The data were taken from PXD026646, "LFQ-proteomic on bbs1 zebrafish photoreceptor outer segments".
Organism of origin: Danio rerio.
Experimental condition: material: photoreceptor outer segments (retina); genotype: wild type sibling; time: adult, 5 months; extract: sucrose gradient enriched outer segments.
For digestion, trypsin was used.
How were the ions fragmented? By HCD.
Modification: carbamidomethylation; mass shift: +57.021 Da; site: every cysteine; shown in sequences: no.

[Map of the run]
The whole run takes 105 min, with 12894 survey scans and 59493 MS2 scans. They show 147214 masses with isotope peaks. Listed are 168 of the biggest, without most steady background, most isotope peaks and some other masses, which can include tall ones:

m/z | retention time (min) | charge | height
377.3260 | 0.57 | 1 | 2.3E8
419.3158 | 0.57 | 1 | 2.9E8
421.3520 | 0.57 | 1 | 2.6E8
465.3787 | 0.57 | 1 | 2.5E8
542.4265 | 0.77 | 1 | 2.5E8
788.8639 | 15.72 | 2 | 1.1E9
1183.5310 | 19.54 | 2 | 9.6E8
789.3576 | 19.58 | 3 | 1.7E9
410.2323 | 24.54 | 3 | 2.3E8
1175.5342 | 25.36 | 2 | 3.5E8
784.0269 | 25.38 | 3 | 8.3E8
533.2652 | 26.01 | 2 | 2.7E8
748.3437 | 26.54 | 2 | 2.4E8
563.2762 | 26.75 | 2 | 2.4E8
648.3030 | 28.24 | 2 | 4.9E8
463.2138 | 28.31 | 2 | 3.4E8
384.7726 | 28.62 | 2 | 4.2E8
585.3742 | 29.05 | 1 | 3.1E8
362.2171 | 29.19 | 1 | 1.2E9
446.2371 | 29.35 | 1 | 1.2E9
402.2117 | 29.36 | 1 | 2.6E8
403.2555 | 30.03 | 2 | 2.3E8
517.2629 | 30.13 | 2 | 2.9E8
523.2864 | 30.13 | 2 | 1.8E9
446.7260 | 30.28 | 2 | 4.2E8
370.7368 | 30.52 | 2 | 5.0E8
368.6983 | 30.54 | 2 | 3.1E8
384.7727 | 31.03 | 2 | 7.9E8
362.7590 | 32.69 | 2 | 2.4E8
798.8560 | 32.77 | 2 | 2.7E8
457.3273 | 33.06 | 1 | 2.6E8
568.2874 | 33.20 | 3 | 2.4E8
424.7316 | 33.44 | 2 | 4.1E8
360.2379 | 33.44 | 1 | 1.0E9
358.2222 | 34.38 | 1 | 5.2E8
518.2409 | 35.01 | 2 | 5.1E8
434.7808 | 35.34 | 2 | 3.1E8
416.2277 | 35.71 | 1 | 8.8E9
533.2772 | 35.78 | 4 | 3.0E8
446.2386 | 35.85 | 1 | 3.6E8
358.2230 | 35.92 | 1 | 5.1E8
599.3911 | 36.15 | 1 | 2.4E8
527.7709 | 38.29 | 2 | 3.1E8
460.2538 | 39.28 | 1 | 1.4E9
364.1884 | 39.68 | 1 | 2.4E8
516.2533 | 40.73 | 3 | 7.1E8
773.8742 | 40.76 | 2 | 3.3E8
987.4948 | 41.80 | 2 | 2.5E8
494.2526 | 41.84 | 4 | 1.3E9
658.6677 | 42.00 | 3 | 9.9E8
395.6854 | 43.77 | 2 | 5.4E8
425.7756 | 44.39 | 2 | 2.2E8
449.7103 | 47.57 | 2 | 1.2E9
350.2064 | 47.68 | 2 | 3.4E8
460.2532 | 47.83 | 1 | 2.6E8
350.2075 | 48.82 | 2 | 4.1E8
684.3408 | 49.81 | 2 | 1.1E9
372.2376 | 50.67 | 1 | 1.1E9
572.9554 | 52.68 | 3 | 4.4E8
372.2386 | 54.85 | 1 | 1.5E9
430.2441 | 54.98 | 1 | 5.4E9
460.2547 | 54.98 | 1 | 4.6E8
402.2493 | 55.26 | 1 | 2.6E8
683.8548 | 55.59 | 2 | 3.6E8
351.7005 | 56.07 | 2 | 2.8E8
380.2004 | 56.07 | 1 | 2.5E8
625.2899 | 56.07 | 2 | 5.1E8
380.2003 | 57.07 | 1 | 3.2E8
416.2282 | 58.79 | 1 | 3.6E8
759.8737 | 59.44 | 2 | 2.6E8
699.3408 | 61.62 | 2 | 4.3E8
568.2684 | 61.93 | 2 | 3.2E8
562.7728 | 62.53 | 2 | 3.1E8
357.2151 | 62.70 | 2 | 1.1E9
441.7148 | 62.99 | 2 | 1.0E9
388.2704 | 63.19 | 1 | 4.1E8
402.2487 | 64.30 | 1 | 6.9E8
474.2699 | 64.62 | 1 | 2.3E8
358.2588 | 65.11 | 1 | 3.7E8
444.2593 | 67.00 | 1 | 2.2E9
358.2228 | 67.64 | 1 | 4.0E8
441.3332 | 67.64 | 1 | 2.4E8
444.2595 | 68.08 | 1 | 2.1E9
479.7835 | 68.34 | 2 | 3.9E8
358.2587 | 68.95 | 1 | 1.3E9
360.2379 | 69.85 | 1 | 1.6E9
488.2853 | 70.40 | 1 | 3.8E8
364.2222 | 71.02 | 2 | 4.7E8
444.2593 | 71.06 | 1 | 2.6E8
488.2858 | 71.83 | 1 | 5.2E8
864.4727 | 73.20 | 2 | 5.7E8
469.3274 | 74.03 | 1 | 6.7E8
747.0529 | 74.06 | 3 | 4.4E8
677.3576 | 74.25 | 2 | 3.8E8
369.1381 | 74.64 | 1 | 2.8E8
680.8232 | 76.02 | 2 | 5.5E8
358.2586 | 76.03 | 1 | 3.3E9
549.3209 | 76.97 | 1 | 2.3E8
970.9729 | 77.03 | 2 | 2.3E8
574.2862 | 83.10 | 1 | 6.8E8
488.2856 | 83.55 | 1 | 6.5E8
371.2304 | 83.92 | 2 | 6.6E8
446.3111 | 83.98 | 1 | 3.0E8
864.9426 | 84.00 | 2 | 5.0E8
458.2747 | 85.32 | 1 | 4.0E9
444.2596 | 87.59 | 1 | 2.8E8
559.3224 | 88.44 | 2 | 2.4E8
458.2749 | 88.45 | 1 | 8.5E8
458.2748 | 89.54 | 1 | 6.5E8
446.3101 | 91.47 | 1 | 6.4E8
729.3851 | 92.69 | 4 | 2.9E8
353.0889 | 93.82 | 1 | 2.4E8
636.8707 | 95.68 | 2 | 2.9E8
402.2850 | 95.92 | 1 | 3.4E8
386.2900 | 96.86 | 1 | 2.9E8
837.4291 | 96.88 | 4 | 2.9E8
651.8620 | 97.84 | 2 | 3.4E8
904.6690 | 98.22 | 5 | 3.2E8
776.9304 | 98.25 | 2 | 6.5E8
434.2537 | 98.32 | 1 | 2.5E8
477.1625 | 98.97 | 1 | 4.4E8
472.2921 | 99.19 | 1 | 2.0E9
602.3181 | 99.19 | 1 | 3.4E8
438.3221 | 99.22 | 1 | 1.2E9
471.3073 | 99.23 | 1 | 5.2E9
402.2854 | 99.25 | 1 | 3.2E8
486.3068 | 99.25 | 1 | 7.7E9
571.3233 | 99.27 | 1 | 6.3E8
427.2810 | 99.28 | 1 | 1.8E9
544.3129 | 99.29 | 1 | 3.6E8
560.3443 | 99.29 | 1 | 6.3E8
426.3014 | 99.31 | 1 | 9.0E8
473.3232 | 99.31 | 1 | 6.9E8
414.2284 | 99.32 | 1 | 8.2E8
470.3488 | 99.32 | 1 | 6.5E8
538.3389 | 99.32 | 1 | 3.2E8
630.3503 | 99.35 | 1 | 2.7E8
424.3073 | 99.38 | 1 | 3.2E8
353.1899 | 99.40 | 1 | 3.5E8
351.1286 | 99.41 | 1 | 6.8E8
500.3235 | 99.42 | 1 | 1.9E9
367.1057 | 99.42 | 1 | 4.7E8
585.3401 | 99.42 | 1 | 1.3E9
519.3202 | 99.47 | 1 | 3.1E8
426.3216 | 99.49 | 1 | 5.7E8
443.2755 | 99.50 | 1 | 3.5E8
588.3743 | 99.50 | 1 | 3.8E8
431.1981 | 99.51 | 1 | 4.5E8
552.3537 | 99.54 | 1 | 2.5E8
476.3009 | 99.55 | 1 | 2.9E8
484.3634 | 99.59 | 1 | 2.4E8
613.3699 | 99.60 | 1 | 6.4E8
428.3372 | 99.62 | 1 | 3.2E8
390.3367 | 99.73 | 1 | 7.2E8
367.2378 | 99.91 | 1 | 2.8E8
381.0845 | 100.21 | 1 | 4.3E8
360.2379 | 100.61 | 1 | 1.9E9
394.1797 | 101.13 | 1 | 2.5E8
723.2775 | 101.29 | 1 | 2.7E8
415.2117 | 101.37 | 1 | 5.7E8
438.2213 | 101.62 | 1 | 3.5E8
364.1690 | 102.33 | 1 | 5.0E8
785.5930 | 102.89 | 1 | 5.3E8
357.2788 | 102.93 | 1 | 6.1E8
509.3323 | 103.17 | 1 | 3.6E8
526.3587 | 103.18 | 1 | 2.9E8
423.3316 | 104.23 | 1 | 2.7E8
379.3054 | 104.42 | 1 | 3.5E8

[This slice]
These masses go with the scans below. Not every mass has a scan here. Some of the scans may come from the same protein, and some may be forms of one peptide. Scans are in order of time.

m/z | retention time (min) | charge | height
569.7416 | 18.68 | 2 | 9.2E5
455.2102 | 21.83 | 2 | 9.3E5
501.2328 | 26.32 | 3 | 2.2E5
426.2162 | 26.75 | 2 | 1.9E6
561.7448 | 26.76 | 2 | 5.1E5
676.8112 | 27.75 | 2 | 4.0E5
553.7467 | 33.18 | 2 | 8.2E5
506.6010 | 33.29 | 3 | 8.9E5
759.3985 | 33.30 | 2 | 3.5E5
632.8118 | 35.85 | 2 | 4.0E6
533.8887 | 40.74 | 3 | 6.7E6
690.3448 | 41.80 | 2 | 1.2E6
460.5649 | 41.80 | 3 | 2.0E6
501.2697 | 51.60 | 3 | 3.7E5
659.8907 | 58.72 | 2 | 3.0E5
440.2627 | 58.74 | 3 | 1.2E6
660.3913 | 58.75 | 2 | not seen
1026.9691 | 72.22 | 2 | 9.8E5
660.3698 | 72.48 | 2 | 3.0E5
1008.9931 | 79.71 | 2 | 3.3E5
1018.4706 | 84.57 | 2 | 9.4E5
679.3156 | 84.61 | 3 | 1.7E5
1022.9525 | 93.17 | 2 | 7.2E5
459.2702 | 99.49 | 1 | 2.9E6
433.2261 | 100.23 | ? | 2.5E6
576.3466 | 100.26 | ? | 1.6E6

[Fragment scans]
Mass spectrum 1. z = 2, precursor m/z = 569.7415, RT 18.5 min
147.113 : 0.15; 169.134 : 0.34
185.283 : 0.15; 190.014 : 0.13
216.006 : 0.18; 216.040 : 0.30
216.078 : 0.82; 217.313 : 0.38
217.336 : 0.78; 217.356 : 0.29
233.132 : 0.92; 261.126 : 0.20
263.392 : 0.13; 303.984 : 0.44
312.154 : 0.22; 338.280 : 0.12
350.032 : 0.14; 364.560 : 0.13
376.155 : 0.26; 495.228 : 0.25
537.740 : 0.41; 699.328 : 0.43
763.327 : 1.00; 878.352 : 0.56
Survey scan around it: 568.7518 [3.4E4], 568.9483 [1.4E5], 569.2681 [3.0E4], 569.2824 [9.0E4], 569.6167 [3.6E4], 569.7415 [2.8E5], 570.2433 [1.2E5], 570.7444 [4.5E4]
Leading candidate: M(+15.99)IDPNM(+15.99)EEK
Est. probability: 90%
Source protein: Regulator of G-protein signaling 9 (rgs9b, A0A8M9PWJ6)
Peaks accounted for:
147.113 : 0.15 y1; 169.134 : 0.34 n/a
185.283 : 0.15 n/a; 190.014 : 0.13 n/a
216.006 : 0.18 n/a; 216.040 : 0.30 n/a
216.078 : 0.82 n/a; 217.313 : 0.38 n/a
217.336 : 0.78 n/a; 217.356 : 0.29 n/a
233.132 : 0.92 a2; 261.126 : 0.20 b2
263.392 : 0.13 n/a; 303.984 : 0.44 n/a
312.154 : 0.22 b3-64; 338.280 : 0.12 n/a
350.032 : 0.14 n/a; 364.560 : 0.13 n/a
376.155 : 0.26 b3; 495.228 : 0.25 n/a
537.740 : 0.41 parent-64(2+); 699.328 : 0.43 y6-64
763.327 : 1.00 y6; 878.352 : 0.56 y7

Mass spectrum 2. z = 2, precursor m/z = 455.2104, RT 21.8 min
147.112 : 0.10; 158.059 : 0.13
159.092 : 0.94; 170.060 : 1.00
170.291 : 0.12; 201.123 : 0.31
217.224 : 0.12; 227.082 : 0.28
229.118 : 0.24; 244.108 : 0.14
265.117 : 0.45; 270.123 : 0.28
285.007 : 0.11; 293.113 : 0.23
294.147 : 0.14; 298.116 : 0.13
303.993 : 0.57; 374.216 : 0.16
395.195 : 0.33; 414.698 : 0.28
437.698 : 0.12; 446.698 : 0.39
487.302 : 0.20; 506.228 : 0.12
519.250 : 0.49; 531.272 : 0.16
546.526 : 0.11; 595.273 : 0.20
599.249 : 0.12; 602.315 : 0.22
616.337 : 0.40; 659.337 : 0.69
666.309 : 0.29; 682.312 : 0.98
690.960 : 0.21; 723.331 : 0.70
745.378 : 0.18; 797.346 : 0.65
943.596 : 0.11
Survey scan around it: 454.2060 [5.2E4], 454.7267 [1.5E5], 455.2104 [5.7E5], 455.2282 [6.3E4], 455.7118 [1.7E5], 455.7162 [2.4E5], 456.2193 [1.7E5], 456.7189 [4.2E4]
Leading candidate: WGAAETM(+15.99)K
Est. probability: 99%
Source protein: Regulator of G-protein signaling 9 (rgs9b, A0A8M9PWJ6)
Peaks accounted for:
147.112 : 0.10 y1; 158.059 : 0.13 n/a
159.092 : 0.94 Imm-W; 170.060 : 1.00 n/a
170.291 : 0.12 n/a; 201.123 : 0.31 n/a
217.224 : 0.12 n/a; 227.082 : 0.28 n/a
229.118 : 0.24 n/a; 244.108 : 0.14 b2
265.117 : 0.45 n/a; 270.123 : 0.28 n/a
285.007 : 0.11 n/a; 293.113 : 0.23 n/a
294.147 : 0.14 y2; 298.116 : 0.13 n/a
303.993 : 0.57 n/a; 374.216 : 0.16 n/a
395.195 : 0.33 y3; 414.698 : 0.28 n/a
437.698 : 0.12 n/a; 446.698 : 0.39 parent-17(2+)
487.302 : 0.20 n/a; 506.228 : 0.12 y4-18
519.250 : 0.49 n/a; 531.272 : 0.16 y5-64
546.526 : 0.11 n/a; 595.273 : 0.20 y5
599.249 : 0.12 n/a; 602.315 : 0.22 y6-64
616.337 : 0.40 n/a; 659.337 : 0.69 y7-64
666.309 : 0.29 y6; 682.312 : 0.98 n/a
690.960 : 0.21 n/a; 723.331 : 0.70 y7
745.378 : 0.18 n/a; 797.346 : 0.65 n/a
943.596 : 0.11 n/a

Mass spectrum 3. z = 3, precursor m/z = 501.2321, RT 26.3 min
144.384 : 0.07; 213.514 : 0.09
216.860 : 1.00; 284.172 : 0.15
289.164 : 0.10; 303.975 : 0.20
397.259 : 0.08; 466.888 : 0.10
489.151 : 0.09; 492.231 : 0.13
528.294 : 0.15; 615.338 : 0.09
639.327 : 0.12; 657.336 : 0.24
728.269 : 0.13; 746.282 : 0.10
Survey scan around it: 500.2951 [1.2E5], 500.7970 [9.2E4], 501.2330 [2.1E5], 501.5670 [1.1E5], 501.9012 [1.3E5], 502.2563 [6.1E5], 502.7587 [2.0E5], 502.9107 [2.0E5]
Leading candidate: EKEDEDVEMIHK
Est. probability: 90%
Source protein: Uncharacterized protein prr36b (prr36b, A0AC58J0A9)
Peaks accounted for:
144.384 : 0.07 n/a; 213.514 : 0.09 n/a
216.860 : 1.00 n/a; 284.172 : 0.15 y2
289.164 : 0.10 n/a; 303.975 : 0.20 n/a
397.259 : 0.08 y3; 466.888 : 0.10 n/a
489.151 : 0.09 n/a; 492.231 : 0.13 y8-17(2+)
528.294 : 0.15 y4; 615.338 : 0.09 n/a
639.327 : 0.12 y5-18; 657.336 : 0.24 y5
728.269 : 0.13 b6-18; 746.282 : 0.10 b6

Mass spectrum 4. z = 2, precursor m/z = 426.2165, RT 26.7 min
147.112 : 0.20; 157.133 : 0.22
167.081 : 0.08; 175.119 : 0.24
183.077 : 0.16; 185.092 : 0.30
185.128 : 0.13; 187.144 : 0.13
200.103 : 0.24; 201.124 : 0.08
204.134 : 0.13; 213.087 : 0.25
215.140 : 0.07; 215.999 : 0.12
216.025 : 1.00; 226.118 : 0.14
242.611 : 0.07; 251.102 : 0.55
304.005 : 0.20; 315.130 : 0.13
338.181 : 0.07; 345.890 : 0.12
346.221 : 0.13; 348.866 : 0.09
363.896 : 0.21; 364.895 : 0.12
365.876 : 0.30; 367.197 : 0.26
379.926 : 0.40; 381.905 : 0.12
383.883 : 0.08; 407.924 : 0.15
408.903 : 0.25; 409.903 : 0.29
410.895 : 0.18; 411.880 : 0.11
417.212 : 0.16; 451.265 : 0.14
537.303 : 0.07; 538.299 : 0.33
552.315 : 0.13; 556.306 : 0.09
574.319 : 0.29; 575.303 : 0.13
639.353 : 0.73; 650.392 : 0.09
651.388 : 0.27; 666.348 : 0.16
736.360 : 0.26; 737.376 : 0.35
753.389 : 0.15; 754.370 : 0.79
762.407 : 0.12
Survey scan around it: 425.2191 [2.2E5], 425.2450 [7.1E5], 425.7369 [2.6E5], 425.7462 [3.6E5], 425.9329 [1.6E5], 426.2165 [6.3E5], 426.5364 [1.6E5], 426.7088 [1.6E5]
Leading candidate: PDTSLYR
Est. probability: 99%
Source protein: Regulator of G-protein signaling 9 (rgs9b, A0A8M9PWJ6)
Peaks accounted for:
147.112 : 0.20 n/a; 157.133 : 0.22 n/a
167.081 : 0.08 n/a; 175.119 : 0.24 y1
183.077 : 0.16 n/a; 185.092 : 0.30 a2
185.128 : 0.13 n/a; 187.144 : 0.13 n/a
200.103 : 0.24 n/a; 201.124 : 0.08 n/a
204.134 : 0.13 n/a; 213.087 : 0.25 b2
215.140 : 0.07 n/a; 215.999 : 0.12 n/a
216.025 : 1.00 n/a; 226.118 : 0.14 n/a
242.611 : 0.07 n/a; 251.102 : 0.55 n/a
304.005 : 0.20 n/a; 315.130 : 0.13 n/a
338.181 : 0.07 y2; 345.890 : 0.12 n/a
346.221 : 0.13 n/a; 348.866 : 0.09 n/a
363.896 : 0.21 n/a; 364.895 : 0.12 n/a
365.876 : 0.30 n/a; 367.197 : 0.26 n/a
379.926 : 0.40 n/a; 381.905 : 0.12 n/a
383.883 : 0.08 n/a; 407.924 : 0.15 n/a
408.903 : 0.25 n/a; 409.903 : 0.29 n/a
410.895 : 0.18 n/a; 411.880 : 0.11 n/a
417.212 : 0.16 parent-18(2+); 451.265 : 0.14 y3
537.303 : 0.07 n/a; 538.299 : 0.33 y4
552.315 : 0.13 n/a; 556.306 : 0.09 n/a
574.319 : 0.29 n/a; 575.303 : 0.13 n/a
639.353 : 0.73 y5; 650.392 : 0.09 n/a
651.388 : 0.27 n/a; 666.348 : 0.16 n/a
736.360 : 0.26 y6-18; 737.376 : 0.35 n/a
753.389 : 0.15 n/a; 754.370 : 0.79 y6
762.407 : 0.12 n/a

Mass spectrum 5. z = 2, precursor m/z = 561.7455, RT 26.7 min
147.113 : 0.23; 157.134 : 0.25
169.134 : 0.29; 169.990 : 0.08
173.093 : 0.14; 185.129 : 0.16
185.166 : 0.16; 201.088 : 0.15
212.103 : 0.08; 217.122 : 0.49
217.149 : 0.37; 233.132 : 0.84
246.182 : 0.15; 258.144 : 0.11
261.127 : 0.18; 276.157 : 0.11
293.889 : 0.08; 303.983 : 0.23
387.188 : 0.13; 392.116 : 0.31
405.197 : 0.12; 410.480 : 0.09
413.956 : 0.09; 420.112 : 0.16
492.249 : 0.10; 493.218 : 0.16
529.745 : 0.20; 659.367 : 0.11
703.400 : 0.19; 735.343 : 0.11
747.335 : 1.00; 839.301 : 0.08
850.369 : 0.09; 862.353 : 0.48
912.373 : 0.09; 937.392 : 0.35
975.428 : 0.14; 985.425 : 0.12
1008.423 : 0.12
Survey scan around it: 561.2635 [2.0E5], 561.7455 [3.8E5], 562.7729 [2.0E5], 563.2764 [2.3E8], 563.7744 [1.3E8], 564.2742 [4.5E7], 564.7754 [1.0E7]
Compared with scan 1, this peptide measures about 15.99 Da lighter. Recurring here: scan 1's b2 and y1. Shifted by that mass: that scan's y6 to 747.335, y7 to 862.353.
Leading candidate: M(+15.99)IDPNMEEK
Est. probability: 99%
Source protein: Regulator of G-protein signaling 9 (rgs9b, A0A8M9PWJ6)
Peaks accounted for:
147.113 : 0.23 y1; 157.134 : 0.25 n/a
169.134 : 0.29 n/a; 169.990 : 0.08 n/a
173.093 : 0.14 n/a; 185.129 : 0.16 n/a
185.166 : 0.16 n/a; 201.088 : 0.15 n/a
212.103 : 0.08 internal-PN; 217.122 : 0.49 n/a
217.149 : 0.37 n/a; 233.132 : 0.84 a2
246.182 : 0.15 n/a; 258.144 : 0.11 y2-18
261.127 : 0.18 b2; 276.157 : 0.11 y2
293.889 : 0.08 n/a; 303.983 : 0.23 n/a
387.188 : 0.13 y3-18; 392.116 : 0.31 n/a
405.197 : 0.12 y3; 410.480 : 0.09 n/a
413.956 : 0.09 n/a; 420.112 : 0.16 n/a
492.249 : 0.10 n/a; 493.218 : 0.16 n/a
529.745 : 0.20 parent-64(2+); 659.367 : 0.11 n/a
703.400 : 0.19 n/a; 735.343 : 0.11 n/a
747.335 : 1.00 y6; 839.301 : 0.08 n/a
850.369 : 0.09 n/a; 862.353 : 0.48 y7
912.373 : 0.09 b8-64; 937.392 : 0.35 n/a
975.428 : 0.14 y8; 985.425 : 0.12 n/a
1008.423 : 0.12 n/a

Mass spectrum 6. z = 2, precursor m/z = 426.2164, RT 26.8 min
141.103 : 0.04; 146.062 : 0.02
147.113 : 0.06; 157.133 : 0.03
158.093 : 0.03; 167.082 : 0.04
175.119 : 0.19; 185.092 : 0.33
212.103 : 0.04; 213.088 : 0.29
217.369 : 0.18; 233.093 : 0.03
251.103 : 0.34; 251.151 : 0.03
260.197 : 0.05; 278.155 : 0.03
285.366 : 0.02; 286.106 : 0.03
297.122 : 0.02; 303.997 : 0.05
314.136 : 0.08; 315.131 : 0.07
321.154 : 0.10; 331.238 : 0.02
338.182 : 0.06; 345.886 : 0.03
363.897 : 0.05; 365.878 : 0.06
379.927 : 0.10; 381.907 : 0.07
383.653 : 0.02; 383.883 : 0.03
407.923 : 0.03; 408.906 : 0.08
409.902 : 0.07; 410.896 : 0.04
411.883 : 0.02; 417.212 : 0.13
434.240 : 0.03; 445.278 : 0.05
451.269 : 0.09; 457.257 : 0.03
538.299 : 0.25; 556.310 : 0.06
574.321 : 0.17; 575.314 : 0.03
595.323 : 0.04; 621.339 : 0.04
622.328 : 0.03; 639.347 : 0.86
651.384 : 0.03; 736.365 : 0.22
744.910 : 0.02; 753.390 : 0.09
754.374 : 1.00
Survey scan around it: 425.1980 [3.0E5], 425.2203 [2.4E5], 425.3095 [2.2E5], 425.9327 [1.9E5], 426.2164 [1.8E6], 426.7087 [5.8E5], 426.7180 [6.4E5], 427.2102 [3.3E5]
The same precursor as scan 4 and at about the same time. Recurring here: that scan's b2, y1, y2, y3, y4, y5 and y6.
Leading candidate: PDTSLYR
Est. probability: 99%
Source protein: Regulator of G-protein signaling 9 (rgs9b, A0A8M9PWJ6)
Peaks accounted for:
141.103 : 0.04 n/a; 146.062 : 0.02 n/a
147.113 : 0.06 n/a; 157.133 : 0.03 n/a
158.093 : 0.03 y1-17; 167.082 : 0.04 n/a
175.119 : 0.19 y1; 185.092 : 0.33 a2
212.103 : 0.04 n/a; 213.088 : 0.29 b2
217.369 : 0.18 n/a; 233.093 : 0.03 n/a
251.103 : 0.34 n/a; 251.151 : 0.03 n/a
260.197 : 0.05 n/a; 278.155 : 0.03 n/a
285.366 : 0.02 n/a; 286.106 : 0.03 n/a
297.122 : 0.02 n/a; 303.997 : 0.05 n/a
314.136 : 0.08 b3; 315.131 : 0.07 n/a
321.154 : 0.10 y2-17; 331.238 : 0.02 n/a
338.182 : 0.06 y2; 345.886 : 0.03 n/a
363.897 : 0.05 n/a; 365.878 : 0.06 n/a
379.927 : 0.10 n/a; 381.907 : 0.07 n/a
383.653 : 0.02 n/a; 383.883 : 0.03 n/a
407.923 : 0.03 n/a; 408.906 : 0.08 n/a
409.902 : 0.07 n/a; 410.896 : 0.04 n/a
411.883 : 0.02 n/a; 417.212 : 0.13 parent-18(2+)
434.240 : 0.03 y3-17; 445.278 : 0.05 n/a
451.269 : 0.09 y3; 457.257 : 0.03 n/a
538.299 : 0.25 y4; 556.310 : 0.06 n/a
574.321 : 0.17 n/a; 575.314 : 0.03 n/a
595.323 : 0.04 n/a; 621.339 : 0.04 y5-18
622.328 : 0.03 y5-17; 639.347 : 0.86 y5
651.384 : 0.03 n/a; 736.365 : 0.22 y6-18
744.910 : 0.02 n/a; 753.390 : 0.09 n/a
754.374 : 1.00 y6

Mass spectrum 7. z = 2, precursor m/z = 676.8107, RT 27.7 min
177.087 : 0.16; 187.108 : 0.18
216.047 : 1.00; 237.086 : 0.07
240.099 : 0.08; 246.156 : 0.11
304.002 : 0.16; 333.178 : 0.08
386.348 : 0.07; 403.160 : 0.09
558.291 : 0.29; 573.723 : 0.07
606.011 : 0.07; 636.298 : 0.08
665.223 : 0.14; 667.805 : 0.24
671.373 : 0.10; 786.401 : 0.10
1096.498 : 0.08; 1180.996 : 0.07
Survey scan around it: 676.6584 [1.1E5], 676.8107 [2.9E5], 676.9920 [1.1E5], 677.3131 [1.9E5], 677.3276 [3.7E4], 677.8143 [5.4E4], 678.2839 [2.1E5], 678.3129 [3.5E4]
Leading candidate: QQYM(+15.99)DLPQGEK
Est. probability: 99%
Source protein: Glutamine synthetase (glulb, Q7ZVF2)
Peaks accounted for:
177.087 : 0.16 n/a; 187.108 : 0.18 n/a
216.047 : 1.00 n/a; 237.086 : 0.07 n/a
240.099 : 0.08 b2-17; 246.156 : 0.11 n/a
304.002 : 0.16 n/a; 333.178 : 0.08 y3
386.348 : 0.07 n/a; 403.160 : 0.09 b3-17
558.291 : 0.29 y5; 573.723 : 0.07 n/a
606.011 : 0.07 n/a; 636.298 : 0.08 n/a
665.223 : 0.14 b5-17; 667.805 : 0.24 parent-18(2+)
671.373 : 0.10 y6; 786.401 : 0.10 y7
1096.498 : 0.08 y9; 1180.996 : 0.07 n/a

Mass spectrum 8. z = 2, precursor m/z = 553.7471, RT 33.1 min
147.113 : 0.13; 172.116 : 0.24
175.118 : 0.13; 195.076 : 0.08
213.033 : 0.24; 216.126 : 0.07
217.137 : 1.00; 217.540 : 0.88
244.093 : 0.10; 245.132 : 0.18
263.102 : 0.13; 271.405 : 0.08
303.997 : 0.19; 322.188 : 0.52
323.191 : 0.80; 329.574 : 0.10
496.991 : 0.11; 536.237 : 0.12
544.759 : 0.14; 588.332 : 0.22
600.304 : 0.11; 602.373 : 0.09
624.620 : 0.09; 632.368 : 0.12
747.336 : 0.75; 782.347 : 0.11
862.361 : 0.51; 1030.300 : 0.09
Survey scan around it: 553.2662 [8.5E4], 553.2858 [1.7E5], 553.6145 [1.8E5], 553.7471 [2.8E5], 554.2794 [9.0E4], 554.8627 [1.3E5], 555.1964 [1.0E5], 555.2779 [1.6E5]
Against scan 5, this peptide measures about 16.00 Da lighter. The peaks in common include scan 5's y1, y6 and y7. Moved by the same mass: that scan's b2 to 245.132.
Leading candidate: MIDPNMEEK
Est. probability: 98%
Source protein: Regulator of G-protein signaling 9 (rgs9b, A0A8M9PWJ6)
Peaks accounted for:
147.113 : 0.13 y1; 172.116 : 0.24 n/a
175.118 : 0.13 n/a; 195.076 : 0.08 n/a
213.033 : 0.24 n/a; 216.126 : 0.07 n/a
217.137 : 1.00 a2; 217.540 : 0.88 n/a
244.093 : 0.10 n/a; 245.132 : 0.18 b2
263.102 : 0.13 n/a; 271.405 : 0.08 n/a
303.997 : 0.19 n/a; 322.188 : 0.52 n/a
323.191 : 0.80 n/a; 329.574 : 0.10 n/a
496.991 : 0.11 n/a; 536.237 : 0.12 y4
544.759 : 0.14 n/a; 588.332 : 0.22 n/a
600.304 : 0.11 n/a; 602.373 : 0.09 n/a
624.620 : 0.09 n/a; 632.368 : 0.12 n/a
747.336 : 0.75 y6; 782.347 : 0.11 n/a
862.361 : 0.51 y7; 1030.300 : 0.09 n/a

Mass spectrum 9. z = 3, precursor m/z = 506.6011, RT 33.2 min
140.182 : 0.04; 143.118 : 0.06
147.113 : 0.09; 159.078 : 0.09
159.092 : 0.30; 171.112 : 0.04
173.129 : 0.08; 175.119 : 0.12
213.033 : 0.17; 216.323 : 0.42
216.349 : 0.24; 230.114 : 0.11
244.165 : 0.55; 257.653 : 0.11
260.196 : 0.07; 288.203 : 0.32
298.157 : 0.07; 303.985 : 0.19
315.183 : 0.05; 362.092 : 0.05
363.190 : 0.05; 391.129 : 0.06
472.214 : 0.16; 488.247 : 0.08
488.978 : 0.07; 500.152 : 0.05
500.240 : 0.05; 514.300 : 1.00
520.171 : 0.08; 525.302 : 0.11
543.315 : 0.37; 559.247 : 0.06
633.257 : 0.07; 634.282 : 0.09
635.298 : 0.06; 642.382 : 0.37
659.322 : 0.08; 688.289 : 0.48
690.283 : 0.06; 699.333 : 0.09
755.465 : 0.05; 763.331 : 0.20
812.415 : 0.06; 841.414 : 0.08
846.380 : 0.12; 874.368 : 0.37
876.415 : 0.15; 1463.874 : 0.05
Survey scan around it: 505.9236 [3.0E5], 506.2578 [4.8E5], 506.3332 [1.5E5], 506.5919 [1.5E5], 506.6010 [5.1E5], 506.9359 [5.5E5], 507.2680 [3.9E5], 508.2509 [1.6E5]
Leading candidate: KVESVVLEM(+15.99)QDPK
Est. probability: 99%
Source protein: Regulator of G-protein signaling 9 (rgs9b, A0A8M9PWJ6)
Peaks accounted for:
140.182 : 0.04 n/a; 143.118 : 0.06 n/a
147.113 : 0.09 y1; 159.078 : 0.09 n/a
159.092 : 0.30 n/a; 171.112 : 0.04 n/a
173.129 : 0.08 n/a; 175.119 : 0.12 n/a
213.033 : 0.17 n/a; 216.323 : 0.42 n/a
216.349 : 0.24 n/a; 230.114 : 0.11 n/a
244.165 : 0.55 y2; 257.653 : 0.11 n/a
260.196 : 0.07 n/a; 288.203 : 0.32 n/a
298.157 : 0.07 n/a; 303.985 : 0.19 n/a
315.183 : 0.05 n/a; 362.092 : 0.05 n/a
363.190 : 0.05 n/a; 391.129 : 0.06 internal-M(+15.99)QD
472.214 : 0.16 n/a; 488.247 : 0.08 y8(2+)
488.978 : 0.07 n/a; 500.152 : 0.05 n/a
500.240 : 0.05 n/a; 514.300 : 1.00 n/a
520.171 : 0.08 internal-EM(+15.99)QD; 525.302 : 0.11 b5-18
543.315 : 0.37 b5; 559.247 : 0.06 n/a
633.257 : 0.07 n/a; 634.282 : 0.09 y5
635.298 : 0.06 n/a; 642.382 : 0.37 b6
659.322 : 0.08 n/a; 688.289 : 0.48 n/a
690.283 : 0.06 n/a; 699.333 : 0.09 y6-64
755.465 : 0.05 b7; 763.331 : 0.20 y6
812.415 : 0.06 y7-64; 841.414 : 0.08 n/a
846.380 : 0.12 n/a; 874.368 : 0.37 n/a
876.415 : 0.15 y7; 1463.874 : 0.05 n/a

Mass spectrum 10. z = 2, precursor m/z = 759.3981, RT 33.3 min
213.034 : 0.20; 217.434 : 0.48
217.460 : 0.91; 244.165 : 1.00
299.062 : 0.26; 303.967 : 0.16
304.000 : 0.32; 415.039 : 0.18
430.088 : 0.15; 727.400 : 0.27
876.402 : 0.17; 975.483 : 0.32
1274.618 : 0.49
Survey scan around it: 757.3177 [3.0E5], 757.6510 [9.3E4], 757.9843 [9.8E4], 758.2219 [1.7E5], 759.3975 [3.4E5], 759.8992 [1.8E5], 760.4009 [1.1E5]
Leading candidate: KVESVVLEM(+15.99)QDPK
Est. probability: 90%
Source protein: Regulator of G-protein signaling 9 (rgs9b, A0A8M9PWJ6)
Peaks accounted for:
213.034 : 0.20 n/a; 217.434 : 0.48 n/a
217.460 : 0.91 n/a; 244.165 : 1.00 y2
299.062 : 0.26 n/a; 303.967 : 0.16 n/a
304.000 : 0.32 n/a; 415.039 : 0.18 n/a
430.088 : 0.15 n/a; 727.400 : 0.27 parent-64(2+)
876.402 : 0.17 y7; 975.483 : 0.32 y8
1274.618 : 0.49 b11

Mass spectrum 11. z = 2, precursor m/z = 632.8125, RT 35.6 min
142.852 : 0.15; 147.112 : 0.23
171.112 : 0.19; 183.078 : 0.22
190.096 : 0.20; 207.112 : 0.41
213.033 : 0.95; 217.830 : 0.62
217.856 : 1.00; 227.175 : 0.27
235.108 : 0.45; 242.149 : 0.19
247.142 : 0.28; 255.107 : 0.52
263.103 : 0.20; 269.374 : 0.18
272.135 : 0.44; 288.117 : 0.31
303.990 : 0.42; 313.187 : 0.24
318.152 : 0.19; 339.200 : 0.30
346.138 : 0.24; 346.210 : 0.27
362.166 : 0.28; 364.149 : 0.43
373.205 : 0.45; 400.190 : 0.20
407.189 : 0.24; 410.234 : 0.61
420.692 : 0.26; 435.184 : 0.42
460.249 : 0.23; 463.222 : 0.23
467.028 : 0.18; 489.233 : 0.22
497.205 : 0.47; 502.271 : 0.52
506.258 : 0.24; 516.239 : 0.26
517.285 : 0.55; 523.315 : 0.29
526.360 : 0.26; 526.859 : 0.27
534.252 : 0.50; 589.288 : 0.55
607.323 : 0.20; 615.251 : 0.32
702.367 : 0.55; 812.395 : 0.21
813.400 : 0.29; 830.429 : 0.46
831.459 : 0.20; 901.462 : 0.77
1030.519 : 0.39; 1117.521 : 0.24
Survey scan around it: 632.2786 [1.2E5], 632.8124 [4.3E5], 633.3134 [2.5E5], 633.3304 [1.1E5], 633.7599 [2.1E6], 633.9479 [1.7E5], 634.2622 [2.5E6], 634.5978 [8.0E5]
Leading candidate: FSEAQLEQNAK
Est. probability: 99%
Source protein: Regulator of G-protein signaling 9 (rgs9b, A0A8M9PWJ6)
Peaks accounted for:
142.852 : 0.15 n/a; 147.112 : 0.23 y1
171.112 : 0.19 n/a; 183.078 : 0.22 n/a
190.096 : 0.20 n/a; 207.112 : 0.41 a2
213.033 : 0.95 n/a; 217.830 : 0.62 n/a
217.856 : 1.00 n/a; 227.175 : 0.27 n/a
235.108 : 0.45 b2; 242.149 : 0.19 n/a
247.142 : 0.28 n/a; 255.107 : 0.52 n/a
263.103 : 0.20 n/a; 269.374 : 0.18 n/a
272.135 : 0.44 n/a; 288.117 : 0.31 internal-SEA
303.990 : 0.42 n/a; 313.187 : 0.24 internal-AQL
318.152 : 0.19 n/a; 339.200 : 0.30 n/a
346.138 : 0.24 b3-18; 346.210 : 0.27 n/a
362.166 : 0.28 n/a; 364.149 : 0.43 b3
373.205 : 0.45 n/a; 400.190 : 0.20 n/a
407.189 : 0.24 a4; 410.234 : 0.61 n/a
420.692 : 0.26 n/a; 435.184 : 0.42 b4
460.249 : 0.23 y4; 463.222 : 0.23 n/a
467.028 : 0.18 n/a; 489.233 : 0.22 n/a
497.205 : 0.47 n/a; 502.271 : 0.52 n/a
506.258 : 0.24 n/a; 516.239 : 0.26 n/a
517.285 : 0.55 n/a; 523.315 : 0.29 n/a
526.360 : 0.26 n/a; 526.859 : 0.27 n/a
534.252 : 0.50 n/a; 589.288 : 0.55 y5
607.323 : 0.20 n/a; 615.251 : 0.32 n/a
702.367 : 0.55 y6; 812.395 : 0.21 n/a
813.400 : 0.29 y7-17; 830.429 : 0.46 y7
831.459 : 0.20 n/a; 901.462 : 0.77 y8
1030.519 : 0.39 y9; 1117.521 : 0.24 y10

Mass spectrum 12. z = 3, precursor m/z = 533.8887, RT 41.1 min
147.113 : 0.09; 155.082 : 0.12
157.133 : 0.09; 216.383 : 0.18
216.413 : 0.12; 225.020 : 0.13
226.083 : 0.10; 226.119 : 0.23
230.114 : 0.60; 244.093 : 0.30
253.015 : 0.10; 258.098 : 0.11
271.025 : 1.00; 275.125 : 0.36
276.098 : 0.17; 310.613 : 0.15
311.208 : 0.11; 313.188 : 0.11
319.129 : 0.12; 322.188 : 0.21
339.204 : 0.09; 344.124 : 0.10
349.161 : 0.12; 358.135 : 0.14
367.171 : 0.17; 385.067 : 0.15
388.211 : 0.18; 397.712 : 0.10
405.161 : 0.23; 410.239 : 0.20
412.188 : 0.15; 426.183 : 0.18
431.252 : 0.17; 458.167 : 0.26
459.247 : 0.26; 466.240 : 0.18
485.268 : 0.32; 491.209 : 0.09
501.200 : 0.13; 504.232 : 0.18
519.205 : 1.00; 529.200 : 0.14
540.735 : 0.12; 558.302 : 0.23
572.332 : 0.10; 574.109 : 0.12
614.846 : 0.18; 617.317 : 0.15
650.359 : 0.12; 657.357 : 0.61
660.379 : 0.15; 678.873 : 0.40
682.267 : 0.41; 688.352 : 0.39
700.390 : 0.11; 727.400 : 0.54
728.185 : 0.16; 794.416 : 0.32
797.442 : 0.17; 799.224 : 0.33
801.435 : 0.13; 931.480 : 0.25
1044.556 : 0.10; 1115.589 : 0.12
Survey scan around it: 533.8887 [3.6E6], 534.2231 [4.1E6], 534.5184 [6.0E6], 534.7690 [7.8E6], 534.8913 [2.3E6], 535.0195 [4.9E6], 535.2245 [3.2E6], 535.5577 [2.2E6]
Leading candidate: unknown

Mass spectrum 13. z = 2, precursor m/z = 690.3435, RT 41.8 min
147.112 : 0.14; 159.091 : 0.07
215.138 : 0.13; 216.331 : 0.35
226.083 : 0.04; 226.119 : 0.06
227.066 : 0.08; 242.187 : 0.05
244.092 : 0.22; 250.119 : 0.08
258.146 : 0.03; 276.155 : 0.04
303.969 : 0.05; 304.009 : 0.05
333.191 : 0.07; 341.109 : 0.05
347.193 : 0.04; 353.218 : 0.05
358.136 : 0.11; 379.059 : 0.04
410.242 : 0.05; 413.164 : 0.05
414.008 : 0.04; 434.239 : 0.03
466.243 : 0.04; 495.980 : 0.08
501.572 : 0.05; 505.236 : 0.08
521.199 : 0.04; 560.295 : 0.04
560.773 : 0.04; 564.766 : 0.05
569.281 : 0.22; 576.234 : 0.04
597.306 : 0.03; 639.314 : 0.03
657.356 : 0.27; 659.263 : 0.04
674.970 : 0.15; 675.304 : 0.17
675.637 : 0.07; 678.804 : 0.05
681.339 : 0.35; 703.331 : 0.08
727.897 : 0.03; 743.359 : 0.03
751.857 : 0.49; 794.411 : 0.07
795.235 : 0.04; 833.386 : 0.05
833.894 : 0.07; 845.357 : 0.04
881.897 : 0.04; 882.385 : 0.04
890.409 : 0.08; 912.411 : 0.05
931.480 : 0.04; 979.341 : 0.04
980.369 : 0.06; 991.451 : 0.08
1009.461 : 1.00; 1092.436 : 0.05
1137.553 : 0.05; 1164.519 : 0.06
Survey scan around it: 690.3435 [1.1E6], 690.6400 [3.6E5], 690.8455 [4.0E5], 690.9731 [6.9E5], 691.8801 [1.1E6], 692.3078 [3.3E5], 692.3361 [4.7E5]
Leading candidate: ELKPGEEYTWK
Est. probability: 99%
Source protein: NADH dehydrogenase [ubiquinone] 1 beta subcomplex subunit 1 (ndufb1, A0AB13A7W7)
Peaks accounted for:
147.112 : 0.14 y1; 159.091 : 0.07 Imm-W
215.138 : 0.13 a2; 216.331 : 0.35 n/a
226.083 : 0.04 n/a; 226.119 : 0.06 n/a
227.066 : 0.08 n/a; 242.187 : 0.05 n/a
244.092 : 0.22 n/a; 250.119 : 0.08 n/a
258.146 : 0.03 n/a; 276.155 : 0.04 n/a
303.969 : 0.05 n/a; 304.009 : 0.05 n/a
333.191 : 0.07 y2; 341.109 : 0.05 n/a
347.193 : 0.04 n/a; 353.218 : 0.05 b3-18
358.136 : 0.11 n/a; 379.059 : 0.04 n/a
410.242 : 0.05 n/a; 413.164 : 0.05 internal-PGEE
414.008 : 0.04 n/a; 434.239 : 0.03 y3
466.243 : 0.04 n/a; 495.980 : 0.08 n/a
501.572 : 0.05 n/a; 505.236 : 0.08 y8(2+)
521.199 : 0.04 n/a; 560.295 : 0.04 n/a
560.773 : 0.04 y9-17(2+); 564.766 : 0.05 n/a
569.281 : 0.22 y9(2+); 576.234 : 0.04 n/a
597.306 : 0.03 y4; 639.314 : 0.03 n/a
657.356 : 0.27 n/a; 659.263 : 0.04 n/a
674.970 : 0.15 n/a; 675.304 : 0.17 n/a
675.637 : 0.07 n/a; 678.804 : 0.05 n/a
681.339 : 0.35 parent-18(2+); 703.331 : 0.08 n/a
727.897 : 0.03 n/a; 743.359 : 0.03 n/a
751.857 : 0.49 n/a; 794.411 : 0.07 n/a
795.235 : 0.04 n/a; 833.386 : 0.05 n/a
833.894 : 0.07 n/a; 845.357 : 0.04 n/a
881.897 : 0.04 n/a; 882.385 : 0.04 n/a
890.409 : 0.08 n/a; 912.411 : 0.05 y7
931.480 : 0.04 n/a; 979.341 : 0.04 n/a
980.369 : 0.06 n/a; 991.451 : 0.08 y8-18
1009.461 : 1.00 y8; 1092.436 : 0.05 n/a
1137.553 : 0.05 y9; 1164.519 : 0.06 n/a

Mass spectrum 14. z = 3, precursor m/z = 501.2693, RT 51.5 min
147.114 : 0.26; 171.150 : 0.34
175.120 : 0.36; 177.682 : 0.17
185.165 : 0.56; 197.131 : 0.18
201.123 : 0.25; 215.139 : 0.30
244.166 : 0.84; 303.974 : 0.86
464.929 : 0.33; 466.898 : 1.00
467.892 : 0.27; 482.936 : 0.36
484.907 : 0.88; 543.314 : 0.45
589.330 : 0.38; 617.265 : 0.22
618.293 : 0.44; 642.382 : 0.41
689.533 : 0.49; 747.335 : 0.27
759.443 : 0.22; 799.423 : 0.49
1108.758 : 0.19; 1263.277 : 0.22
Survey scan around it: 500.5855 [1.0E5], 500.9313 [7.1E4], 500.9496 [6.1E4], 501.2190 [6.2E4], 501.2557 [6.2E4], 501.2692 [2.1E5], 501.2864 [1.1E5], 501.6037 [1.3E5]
Compared with scan 9, the neutral mass is about 16.00 Da lighter. The peaks in common include scan 9's b5, b6, y1 and y2. Moved by the same mass: scan 9's y5 to 618.293, y6 to 747.335.
Leading candidate: KVESVVLEMQDPK
Est. probability: 99%
Source protein: Regulator of G-protein signaling 9 (rgs9b, A0A8M9PWJ6)
Peaks accounted for:
147.114 : 0.26 y1; 171.150 : 0.34 n/a
175.120 : 0.36 n/a; 177.682 : 0.17 n/a
185.165 : 0.56 n/a; 197.131 : 0.18 n/a
201.123 : 0.25 n/a; 215.139 : 0.30 n/a
244.166 : 0.84 y2; 303.974 : 0.86 n/a
464.929 : 0.33 n/a; 466.898 : 1.00 n/a
467.892 : 0.27 n/a; 482.936 : 0.36 n/a
484.907 : 0.88 n/a; 543.314 : 0.45 b5
589.330 : 0.38 n/a; 617.265 : 0.22 n/a
618.293 : 0.44 y5; 642.382 : 0.41 b6
689.533 : 0.49 n/a; 747.335 : 0.27 y6
759.443 : 0.22 n/a; 799.423 : 0.49 n/a
1108.758 : 0.19 n/a; 1263.277 : 0.22 n/a

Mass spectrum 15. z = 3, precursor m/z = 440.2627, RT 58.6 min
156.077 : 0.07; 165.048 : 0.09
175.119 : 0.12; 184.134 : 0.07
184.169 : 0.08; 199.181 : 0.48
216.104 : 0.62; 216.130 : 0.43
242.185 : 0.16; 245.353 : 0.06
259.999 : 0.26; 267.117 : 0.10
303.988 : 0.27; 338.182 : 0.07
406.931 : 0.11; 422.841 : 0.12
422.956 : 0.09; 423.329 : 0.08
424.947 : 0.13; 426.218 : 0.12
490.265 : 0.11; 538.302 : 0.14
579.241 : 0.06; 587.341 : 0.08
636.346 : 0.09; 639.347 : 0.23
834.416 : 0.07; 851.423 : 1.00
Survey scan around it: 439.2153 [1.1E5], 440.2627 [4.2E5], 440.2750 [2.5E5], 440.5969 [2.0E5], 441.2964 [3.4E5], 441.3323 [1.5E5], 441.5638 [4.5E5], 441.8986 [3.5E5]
Relative to scan 4, the neutral mass is about 467.35 Da heavier. Shared peaks include that scan's y1, y2, y4 and y5.
Leading candidate: LILKPDTSLYR
Est. probability: 99%
Source protein: Regulator of G-protein signaling 9 (rgs9b, A0A8M9PWJ6)
Peaks accounted for:
156.077 : 0.07 n/a; 165.048 : 0.09 n/a
175.119 : 0.12 y1; 184.134 : 0.07 n/a
184.169 : 0.08 n/a; 199.181 : 0.48 a2
216.104 : 0.62 n/a; 216.130 : 0.43 n/a
242.185 : 0.16 internal-LK; 245.353 : 0.06 n/a
259.999 : 0.26 n/a; 267.117 : 0.10 n/a
303.988 : 0.27 n/a; 338.182 : 0.07 y2
406.931 : 0.11 n/a; 422.841 : 0.12 n/a
422.956 : 0.09 n/a; 423.329 : 0.08 n/a
424.947 : 0.13 n/a; 426.218 : 0.12 y7(2+)
490.265 : 0.11 y8(2+); 538.302 : 0.14 y4
579.241 : 0.06 n/a; 587.341 : 0.08 n/a
636.346 : 0.09 n/a; 639.347 : 0.23 y5
834.416 : 0.07 n/a; 851.423 : 1.00 y7

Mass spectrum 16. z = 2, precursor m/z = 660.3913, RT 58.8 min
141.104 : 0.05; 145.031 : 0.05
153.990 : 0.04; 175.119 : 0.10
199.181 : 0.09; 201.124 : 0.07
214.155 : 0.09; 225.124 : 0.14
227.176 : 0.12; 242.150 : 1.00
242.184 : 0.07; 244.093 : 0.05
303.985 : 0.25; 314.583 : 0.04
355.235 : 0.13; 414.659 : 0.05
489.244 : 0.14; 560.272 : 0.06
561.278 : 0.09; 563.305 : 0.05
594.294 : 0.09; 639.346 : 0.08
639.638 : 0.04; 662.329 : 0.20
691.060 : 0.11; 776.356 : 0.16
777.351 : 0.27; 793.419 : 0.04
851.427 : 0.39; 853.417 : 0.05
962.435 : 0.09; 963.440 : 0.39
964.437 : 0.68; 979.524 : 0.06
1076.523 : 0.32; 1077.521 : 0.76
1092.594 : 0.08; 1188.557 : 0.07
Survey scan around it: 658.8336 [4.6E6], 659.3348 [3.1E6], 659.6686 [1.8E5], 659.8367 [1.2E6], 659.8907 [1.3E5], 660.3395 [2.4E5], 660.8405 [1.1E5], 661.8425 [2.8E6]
Leading candidate: LILKPDTSLYR isolated at M+1
Est. probability: 90%
Source protein: Regulator of G-protein signaling 9 (rgs9b, A0A8M9PWJ6)
Peaks accounted for:
141.104 : 0.05 n/a; 145.031 : 0.05 n/a
153.990 : 0.04 n/a; 175.119 : 0.10 y1
199.181 : 0.09 a2; 201.124 : 0.07 n/a
214.155 : 0.09 n/a; 225.124 : 0.14 n/a
227.176 : 0.12 b2; 242.150 : 1.00 n/a
242.184 : 0.07 n/a; 244.093 : 0.05 n/a
303.985 : 0.25 n/a; 314.583 : 0.04 n/a
355.235 : 0.13 n/a; 414.659 : 0.05 n/a
489.244 : 0.14 n/a; 560.272 : 0.06 n/a
561.278 : 0.09 n/a; 563.305 : 0.05 n/a
594.294 : 0.09 n/a; 639.346 : 0.08 y5
639.638 : 0.04 n/a; 662.329 : 0.20 n/a
691.060 : 0.11 n/a; 776.356 : 0.16 n/a
777.351 : 0.27 n/a; 793.419 : 0.04 n/a
851.427 : 0.39 y7; 853.417 : 0.05 n/a
962.435 : 0.09 n/a; 963.440 : 0.39 n/a
964.437 : 0.68 n/a; 979.524 : 0.06 y8
1076.523 : 0.32 n/a; 1077.521 : 0.76 n/a
1092.594 : 0.08 n/a; 1188.557 : 0.07 n/a

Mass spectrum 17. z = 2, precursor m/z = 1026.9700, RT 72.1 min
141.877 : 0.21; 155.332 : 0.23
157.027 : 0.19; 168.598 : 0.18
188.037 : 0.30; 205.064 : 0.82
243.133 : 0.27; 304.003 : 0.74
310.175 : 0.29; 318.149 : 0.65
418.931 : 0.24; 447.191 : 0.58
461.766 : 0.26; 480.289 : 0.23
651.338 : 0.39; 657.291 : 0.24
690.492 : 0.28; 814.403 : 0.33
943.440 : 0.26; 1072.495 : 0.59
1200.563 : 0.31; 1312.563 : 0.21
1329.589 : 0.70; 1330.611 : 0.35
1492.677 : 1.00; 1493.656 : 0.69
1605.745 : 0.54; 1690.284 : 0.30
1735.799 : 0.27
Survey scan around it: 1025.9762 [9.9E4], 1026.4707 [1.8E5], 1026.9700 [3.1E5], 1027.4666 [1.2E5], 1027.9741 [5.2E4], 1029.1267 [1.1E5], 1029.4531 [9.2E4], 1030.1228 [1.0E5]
Leading candidate: GM(+15.99)LELYEQEEYNNLYK isolated at M+1
Est. probability: 99%
Source protein: Regulator of G-protein signaling 9 (rgs9b, A0A8M9PWJ6)
Peaks accounted for:
141.877 : 0.21 n/a; 155.332 : 0.23 n/a
157.027 : 0.19 n/a; 168.598 : 0.18 n/a
188.037 : 0.30 n/a; 205.064 : 0.82 b2
243.133 : 0.27 internal-LE; 304.003 : 0.74 n/a
310.175 : 0.29 y2; 318.149 : 0.65 b3
418.931 : 0.24 n/a; 447.191 : 0.58 b4
461.766 : 0.26 n/a; 480.289 : 0.23 n/a
651.338 : 0.39 y5; 657.291 : 0.24 n/a
690.492 : 0.28 n/a; 814.403 : 0.33 y6
943.440 : 0.26 y7; 1072.495 : 0.59 y8
1200.563 : 0.31 y9; 1312.563 : 0.21 y10-17
1329.589 : 0.70 y10; 1330.611 : 0.35 n/a
1492.677 : 1.00 y11; 1493.656 : 0.69 n/a
1605.745 : 0.54 y12; 1690.284 : 0.30 n/a
1735.799 : 0.27 n/a

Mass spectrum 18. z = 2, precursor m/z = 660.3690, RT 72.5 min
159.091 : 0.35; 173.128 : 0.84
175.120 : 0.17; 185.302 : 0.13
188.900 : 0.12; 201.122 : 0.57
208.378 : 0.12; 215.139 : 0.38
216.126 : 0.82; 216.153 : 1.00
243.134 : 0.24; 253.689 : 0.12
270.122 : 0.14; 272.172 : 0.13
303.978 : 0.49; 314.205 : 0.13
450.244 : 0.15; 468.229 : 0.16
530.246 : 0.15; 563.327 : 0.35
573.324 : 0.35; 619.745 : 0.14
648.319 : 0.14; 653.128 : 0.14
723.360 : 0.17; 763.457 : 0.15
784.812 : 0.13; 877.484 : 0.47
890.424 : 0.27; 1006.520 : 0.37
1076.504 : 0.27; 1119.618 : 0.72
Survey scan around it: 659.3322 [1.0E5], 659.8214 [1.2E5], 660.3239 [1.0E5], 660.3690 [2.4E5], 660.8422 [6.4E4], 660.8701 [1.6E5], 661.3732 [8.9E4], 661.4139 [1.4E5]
Leading candidate: TVLENTVLFQR
Est. probability: 99%
Source protein: Protein crumbs homolog 1 isoform X1 (crb1, A0AB32TEP1)
Peaks accounted for:
159.091 : 0.35 n/a; 173.128 : 0.84 a2
175.120 : 0.17 y1; 185.302 : 0.13 n/a
188.900 : 0.12 n/a; 201.122 : 0.57 b2
208.378 : 0.12 n/a; 215.139 : 0.38 n/a
216.126 : 0.82 n/a; 216.153 : 1.00 n/a
243.134 : 0.24 n/a; 253.689 : 0.12 n/a
270.122 : 0.14 n/a; 272.172 : 0.13 n/a
303.978 : 0.49 n/a; 314.205 : 0.13 b3
450.244 : 0.15 y3; 468.229 : 0.16 n/a
530.246 : 0.15 n/a; 563.327 : 0.35 y4
573.324 : 0.35 n/a; 619.745 : 0.14 n/a
648.319 : 0.14 n/a; 653.128 : 0.14 n/a
723.360 : 0.17 n/a; 763.457 : 0.15 n/a
784.812 : 0.13 n/a; 877.484 : 0.47 y7
890.424 : 0.27 n/a; 1006.520 : 0.37 y8
1076.504 : 0.27 n/a; 1119.618 : 0.72 y9

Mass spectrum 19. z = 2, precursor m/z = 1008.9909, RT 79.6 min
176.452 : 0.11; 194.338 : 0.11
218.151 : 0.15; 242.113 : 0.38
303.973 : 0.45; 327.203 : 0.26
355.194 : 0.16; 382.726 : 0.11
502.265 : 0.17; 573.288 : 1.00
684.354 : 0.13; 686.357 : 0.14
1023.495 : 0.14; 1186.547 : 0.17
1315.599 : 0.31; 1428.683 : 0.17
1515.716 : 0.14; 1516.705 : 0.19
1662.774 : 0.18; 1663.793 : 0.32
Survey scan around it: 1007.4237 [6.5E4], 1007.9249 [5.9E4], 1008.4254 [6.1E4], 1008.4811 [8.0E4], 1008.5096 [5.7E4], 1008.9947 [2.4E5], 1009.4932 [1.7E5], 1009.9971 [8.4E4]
Leading candidate: SPGIFSLENEEQLPEEAK
Est. probability: 90%
Source protein: Uncharacterized protein prr36b (prr36b, A0AC58J0A9)
Peaks accounted for:
176.452 : 0.11 n/a; 194.338 : 0.11 n/a
218.151 : 0.15 y2; 242.113 : 0.38 b3
303.973 : 0.45 n/a; 327.203 : 0.26 a4
355.194 : 0.16 b4; 382.726 : 0.11 n/a
502.265 : 0.17 b5; 573.288 : 1.00 y5
684.354 : 0.13 n/a; 686.357 : 0.14 n/a
1023.495 : 0.14 n/a; 1186.547 : 0.17 y10
1315.599 : 0.31 y11; 1428.683 : 0.17 y12
1515.716 : 0.14 y13; 1516.705 : 0.19 n/a
1662.774 : 0.18 y14; 1663.793 : 0.32 n/a

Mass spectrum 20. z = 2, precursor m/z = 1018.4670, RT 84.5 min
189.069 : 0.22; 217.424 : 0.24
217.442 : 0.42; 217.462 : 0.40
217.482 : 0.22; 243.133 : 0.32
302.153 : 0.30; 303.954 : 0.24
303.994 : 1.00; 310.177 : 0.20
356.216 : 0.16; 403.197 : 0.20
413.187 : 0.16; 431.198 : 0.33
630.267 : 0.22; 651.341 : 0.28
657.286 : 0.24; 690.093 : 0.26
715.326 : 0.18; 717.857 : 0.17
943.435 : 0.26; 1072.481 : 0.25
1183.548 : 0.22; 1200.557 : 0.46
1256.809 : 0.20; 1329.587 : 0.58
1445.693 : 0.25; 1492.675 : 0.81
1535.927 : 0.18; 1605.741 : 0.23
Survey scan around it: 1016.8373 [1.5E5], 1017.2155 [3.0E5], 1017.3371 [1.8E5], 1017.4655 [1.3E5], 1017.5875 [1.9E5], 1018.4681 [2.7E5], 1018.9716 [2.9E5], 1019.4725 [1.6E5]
Leading candidate: GMLELYEQEEYNNLYK
Est. probability: 99%
Source protein: Regulator of G-protein signaling 9 (rgs9b, A0A8M9PWJ6)
Peaks accounted for:
189.069 : 0.22 b2; 217.424 : 0.24 n/a
217.442 : 0.42 n/a; 217.462 : 0.40 n/a
217.482 : 0.22 n/a; 243.133 : 0.32 internal-LE
302.153 : 0.30 b3; 303.954 : 0.24 n/a
303.994 : 1.00 n/a; 310.177 : 0.20 y2
356.216 : 0.16 internal-LEL; 403.197 : 0.20 a4
413.187 : 0.16 b4-18; 431.198 : 0.33 b4
630.267 : 0.22 n/a; 651.341 : 0.28 y5
657.286 : 0.24 n/a; 690.093 : 0.26 n/a
715.326 : 0.18 n/a; 717.857 : 0.17 n/a
943.435 : 0.26 y7; 1072.481 : 0.25 y8
1183.548 : 0.22 y9-17; 1200.557 : 0.46 y9
1256.809 : 0.20 n/a; 1329.587 : 0.58 y10
1445.693 : 0.25 n/a; 1492.675 : 0.81 y11
1535.927 : 0.18 n/a; 1605.741 : 0.23 y12

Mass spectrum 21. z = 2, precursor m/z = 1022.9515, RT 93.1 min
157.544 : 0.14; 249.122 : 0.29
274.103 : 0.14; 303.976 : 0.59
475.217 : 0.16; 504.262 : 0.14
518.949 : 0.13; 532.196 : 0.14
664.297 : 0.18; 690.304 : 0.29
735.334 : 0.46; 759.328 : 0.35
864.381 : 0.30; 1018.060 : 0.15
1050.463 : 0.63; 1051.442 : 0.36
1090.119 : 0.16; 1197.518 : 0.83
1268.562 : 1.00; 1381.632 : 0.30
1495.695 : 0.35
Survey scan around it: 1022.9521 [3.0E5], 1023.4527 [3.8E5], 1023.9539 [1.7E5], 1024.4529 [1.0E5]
Leading candidate: EFSGENLAFWEACEDLK
Est. probability: 99%
Source protein: Regulator of G-protein signaling 9 (rgs9b, A0A8M9PWJ6)
Peaks accounted for:
157.544 : 0.14 n/a; 249.122 : 0.29 a2
274.103 : 0.14 internal-SGE; 303.976 : 0.59 n/a
475.217 : 0.16 n/a; 504.262 : 0.14 y4
518.949 : 0.13 n/a; 532.196 : 0.14 b5-18
664.297 : 0.18 y5; 690.304 : 0.29 n/a
735.334 : 0.46 y6; 759.328 : 0.35 b7-18
864.381 : 0.30 y7; 1018.060 : 0.15 n/a
1050.463 : 0.63 y8; 1051.442 : 0.36 n/a
1090.119 : 0.16 n/a; 1197.518 : 0.83 y9
1268.562 : 1.00 y10; 1381.632 : 0.30 b12
1495.695 : 0.35 y12

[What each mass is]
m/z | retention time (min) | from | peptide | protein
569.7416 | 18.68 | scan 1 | M(+15.99)IDPNM(+15.99)EEK | rgs9b
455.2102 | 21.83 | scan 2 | WGAAETM(+15.99)K | rgs9b
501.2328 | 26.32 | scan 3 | EKEDEDVEMIHK | prr36b
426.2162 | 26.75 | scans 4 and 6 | PDTSLYR | rgs9b
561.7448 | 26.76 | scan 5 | M(+15.99)IDPNMEEK | rgs9b
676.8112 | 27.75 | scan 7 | QQYM(+15.99)DLPQGEK | glulb
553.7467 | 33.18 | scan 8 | MIDPNMEEK | rgs9b
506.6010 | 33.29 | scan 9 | KVESVVLEM(+15.99)QDPK | rgs9b
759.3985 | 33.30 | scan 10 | KVESVVLEM(+15.99)QDPK | rgs9b
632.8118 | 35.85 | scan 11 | FSEAQLEQNAK | rgs9b
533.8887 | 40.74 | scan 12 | unassigned | -
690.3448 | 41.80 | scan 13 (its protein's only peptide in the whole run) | ELKPGEEYTWK | ndufb1 (rests on one peptide)
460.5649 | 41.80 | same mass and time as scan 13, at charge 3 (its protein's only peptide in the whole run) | ELKPGEEYTWK | ndufb1 (rests on one peptide)
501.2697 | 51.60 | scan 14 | KVESVVLEMQDPK | rgs9b
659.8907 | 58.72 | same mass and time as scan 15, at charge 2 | LILKPDTSLYR | rgs9b
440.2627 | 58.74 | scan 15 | LILKPDTSLYR | rgs9b
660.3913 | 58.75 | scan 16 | LILKPDTSLYR isolated at M+1 | rgs9b
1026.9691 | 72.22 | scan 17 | GM(+15.99)LELYEQEEYNNLYK isolated at M+1 | rgs9b
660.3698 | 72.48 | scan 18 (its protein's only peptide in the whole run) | TVLENTVLFQR | crb1 (rests on one peptide)
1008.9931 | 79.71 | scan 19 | SPGIFSLENEEQLPEEAK | prr36b
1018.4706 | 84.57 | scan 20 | GMLELYEQEEYNNLYK | rgs9b
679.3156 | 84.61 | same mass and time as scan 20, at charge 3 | GMLELYEQEEYNNLYK | rgs9b
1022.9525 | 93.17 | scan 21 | EFSGENLAFWEACEDLK | rgs9b
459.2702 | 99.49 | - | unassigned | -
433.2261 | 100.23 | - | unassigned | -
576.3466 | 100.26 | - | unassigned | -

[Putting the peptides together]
- Scans 1, 2, 4, 5, 6, 8, 9, 10, 11, 14, 15, 16, 17, 20 and 21: 8 peptides of Regulator of G-protein signaling 9 (rgs9b, A0A8M9PWJ6). These scans cover residues 22-34, 95-105, 137-152, 211-219, 323-347 and 428-438 of its 661 residues.
- Scans 3 and 19: 2 peptides of Uncharacterized protein prr36b (prr36b, A0AC58J0A9). These scans cover residues 1022-1033 and 1354-1371 of its 1468 residues.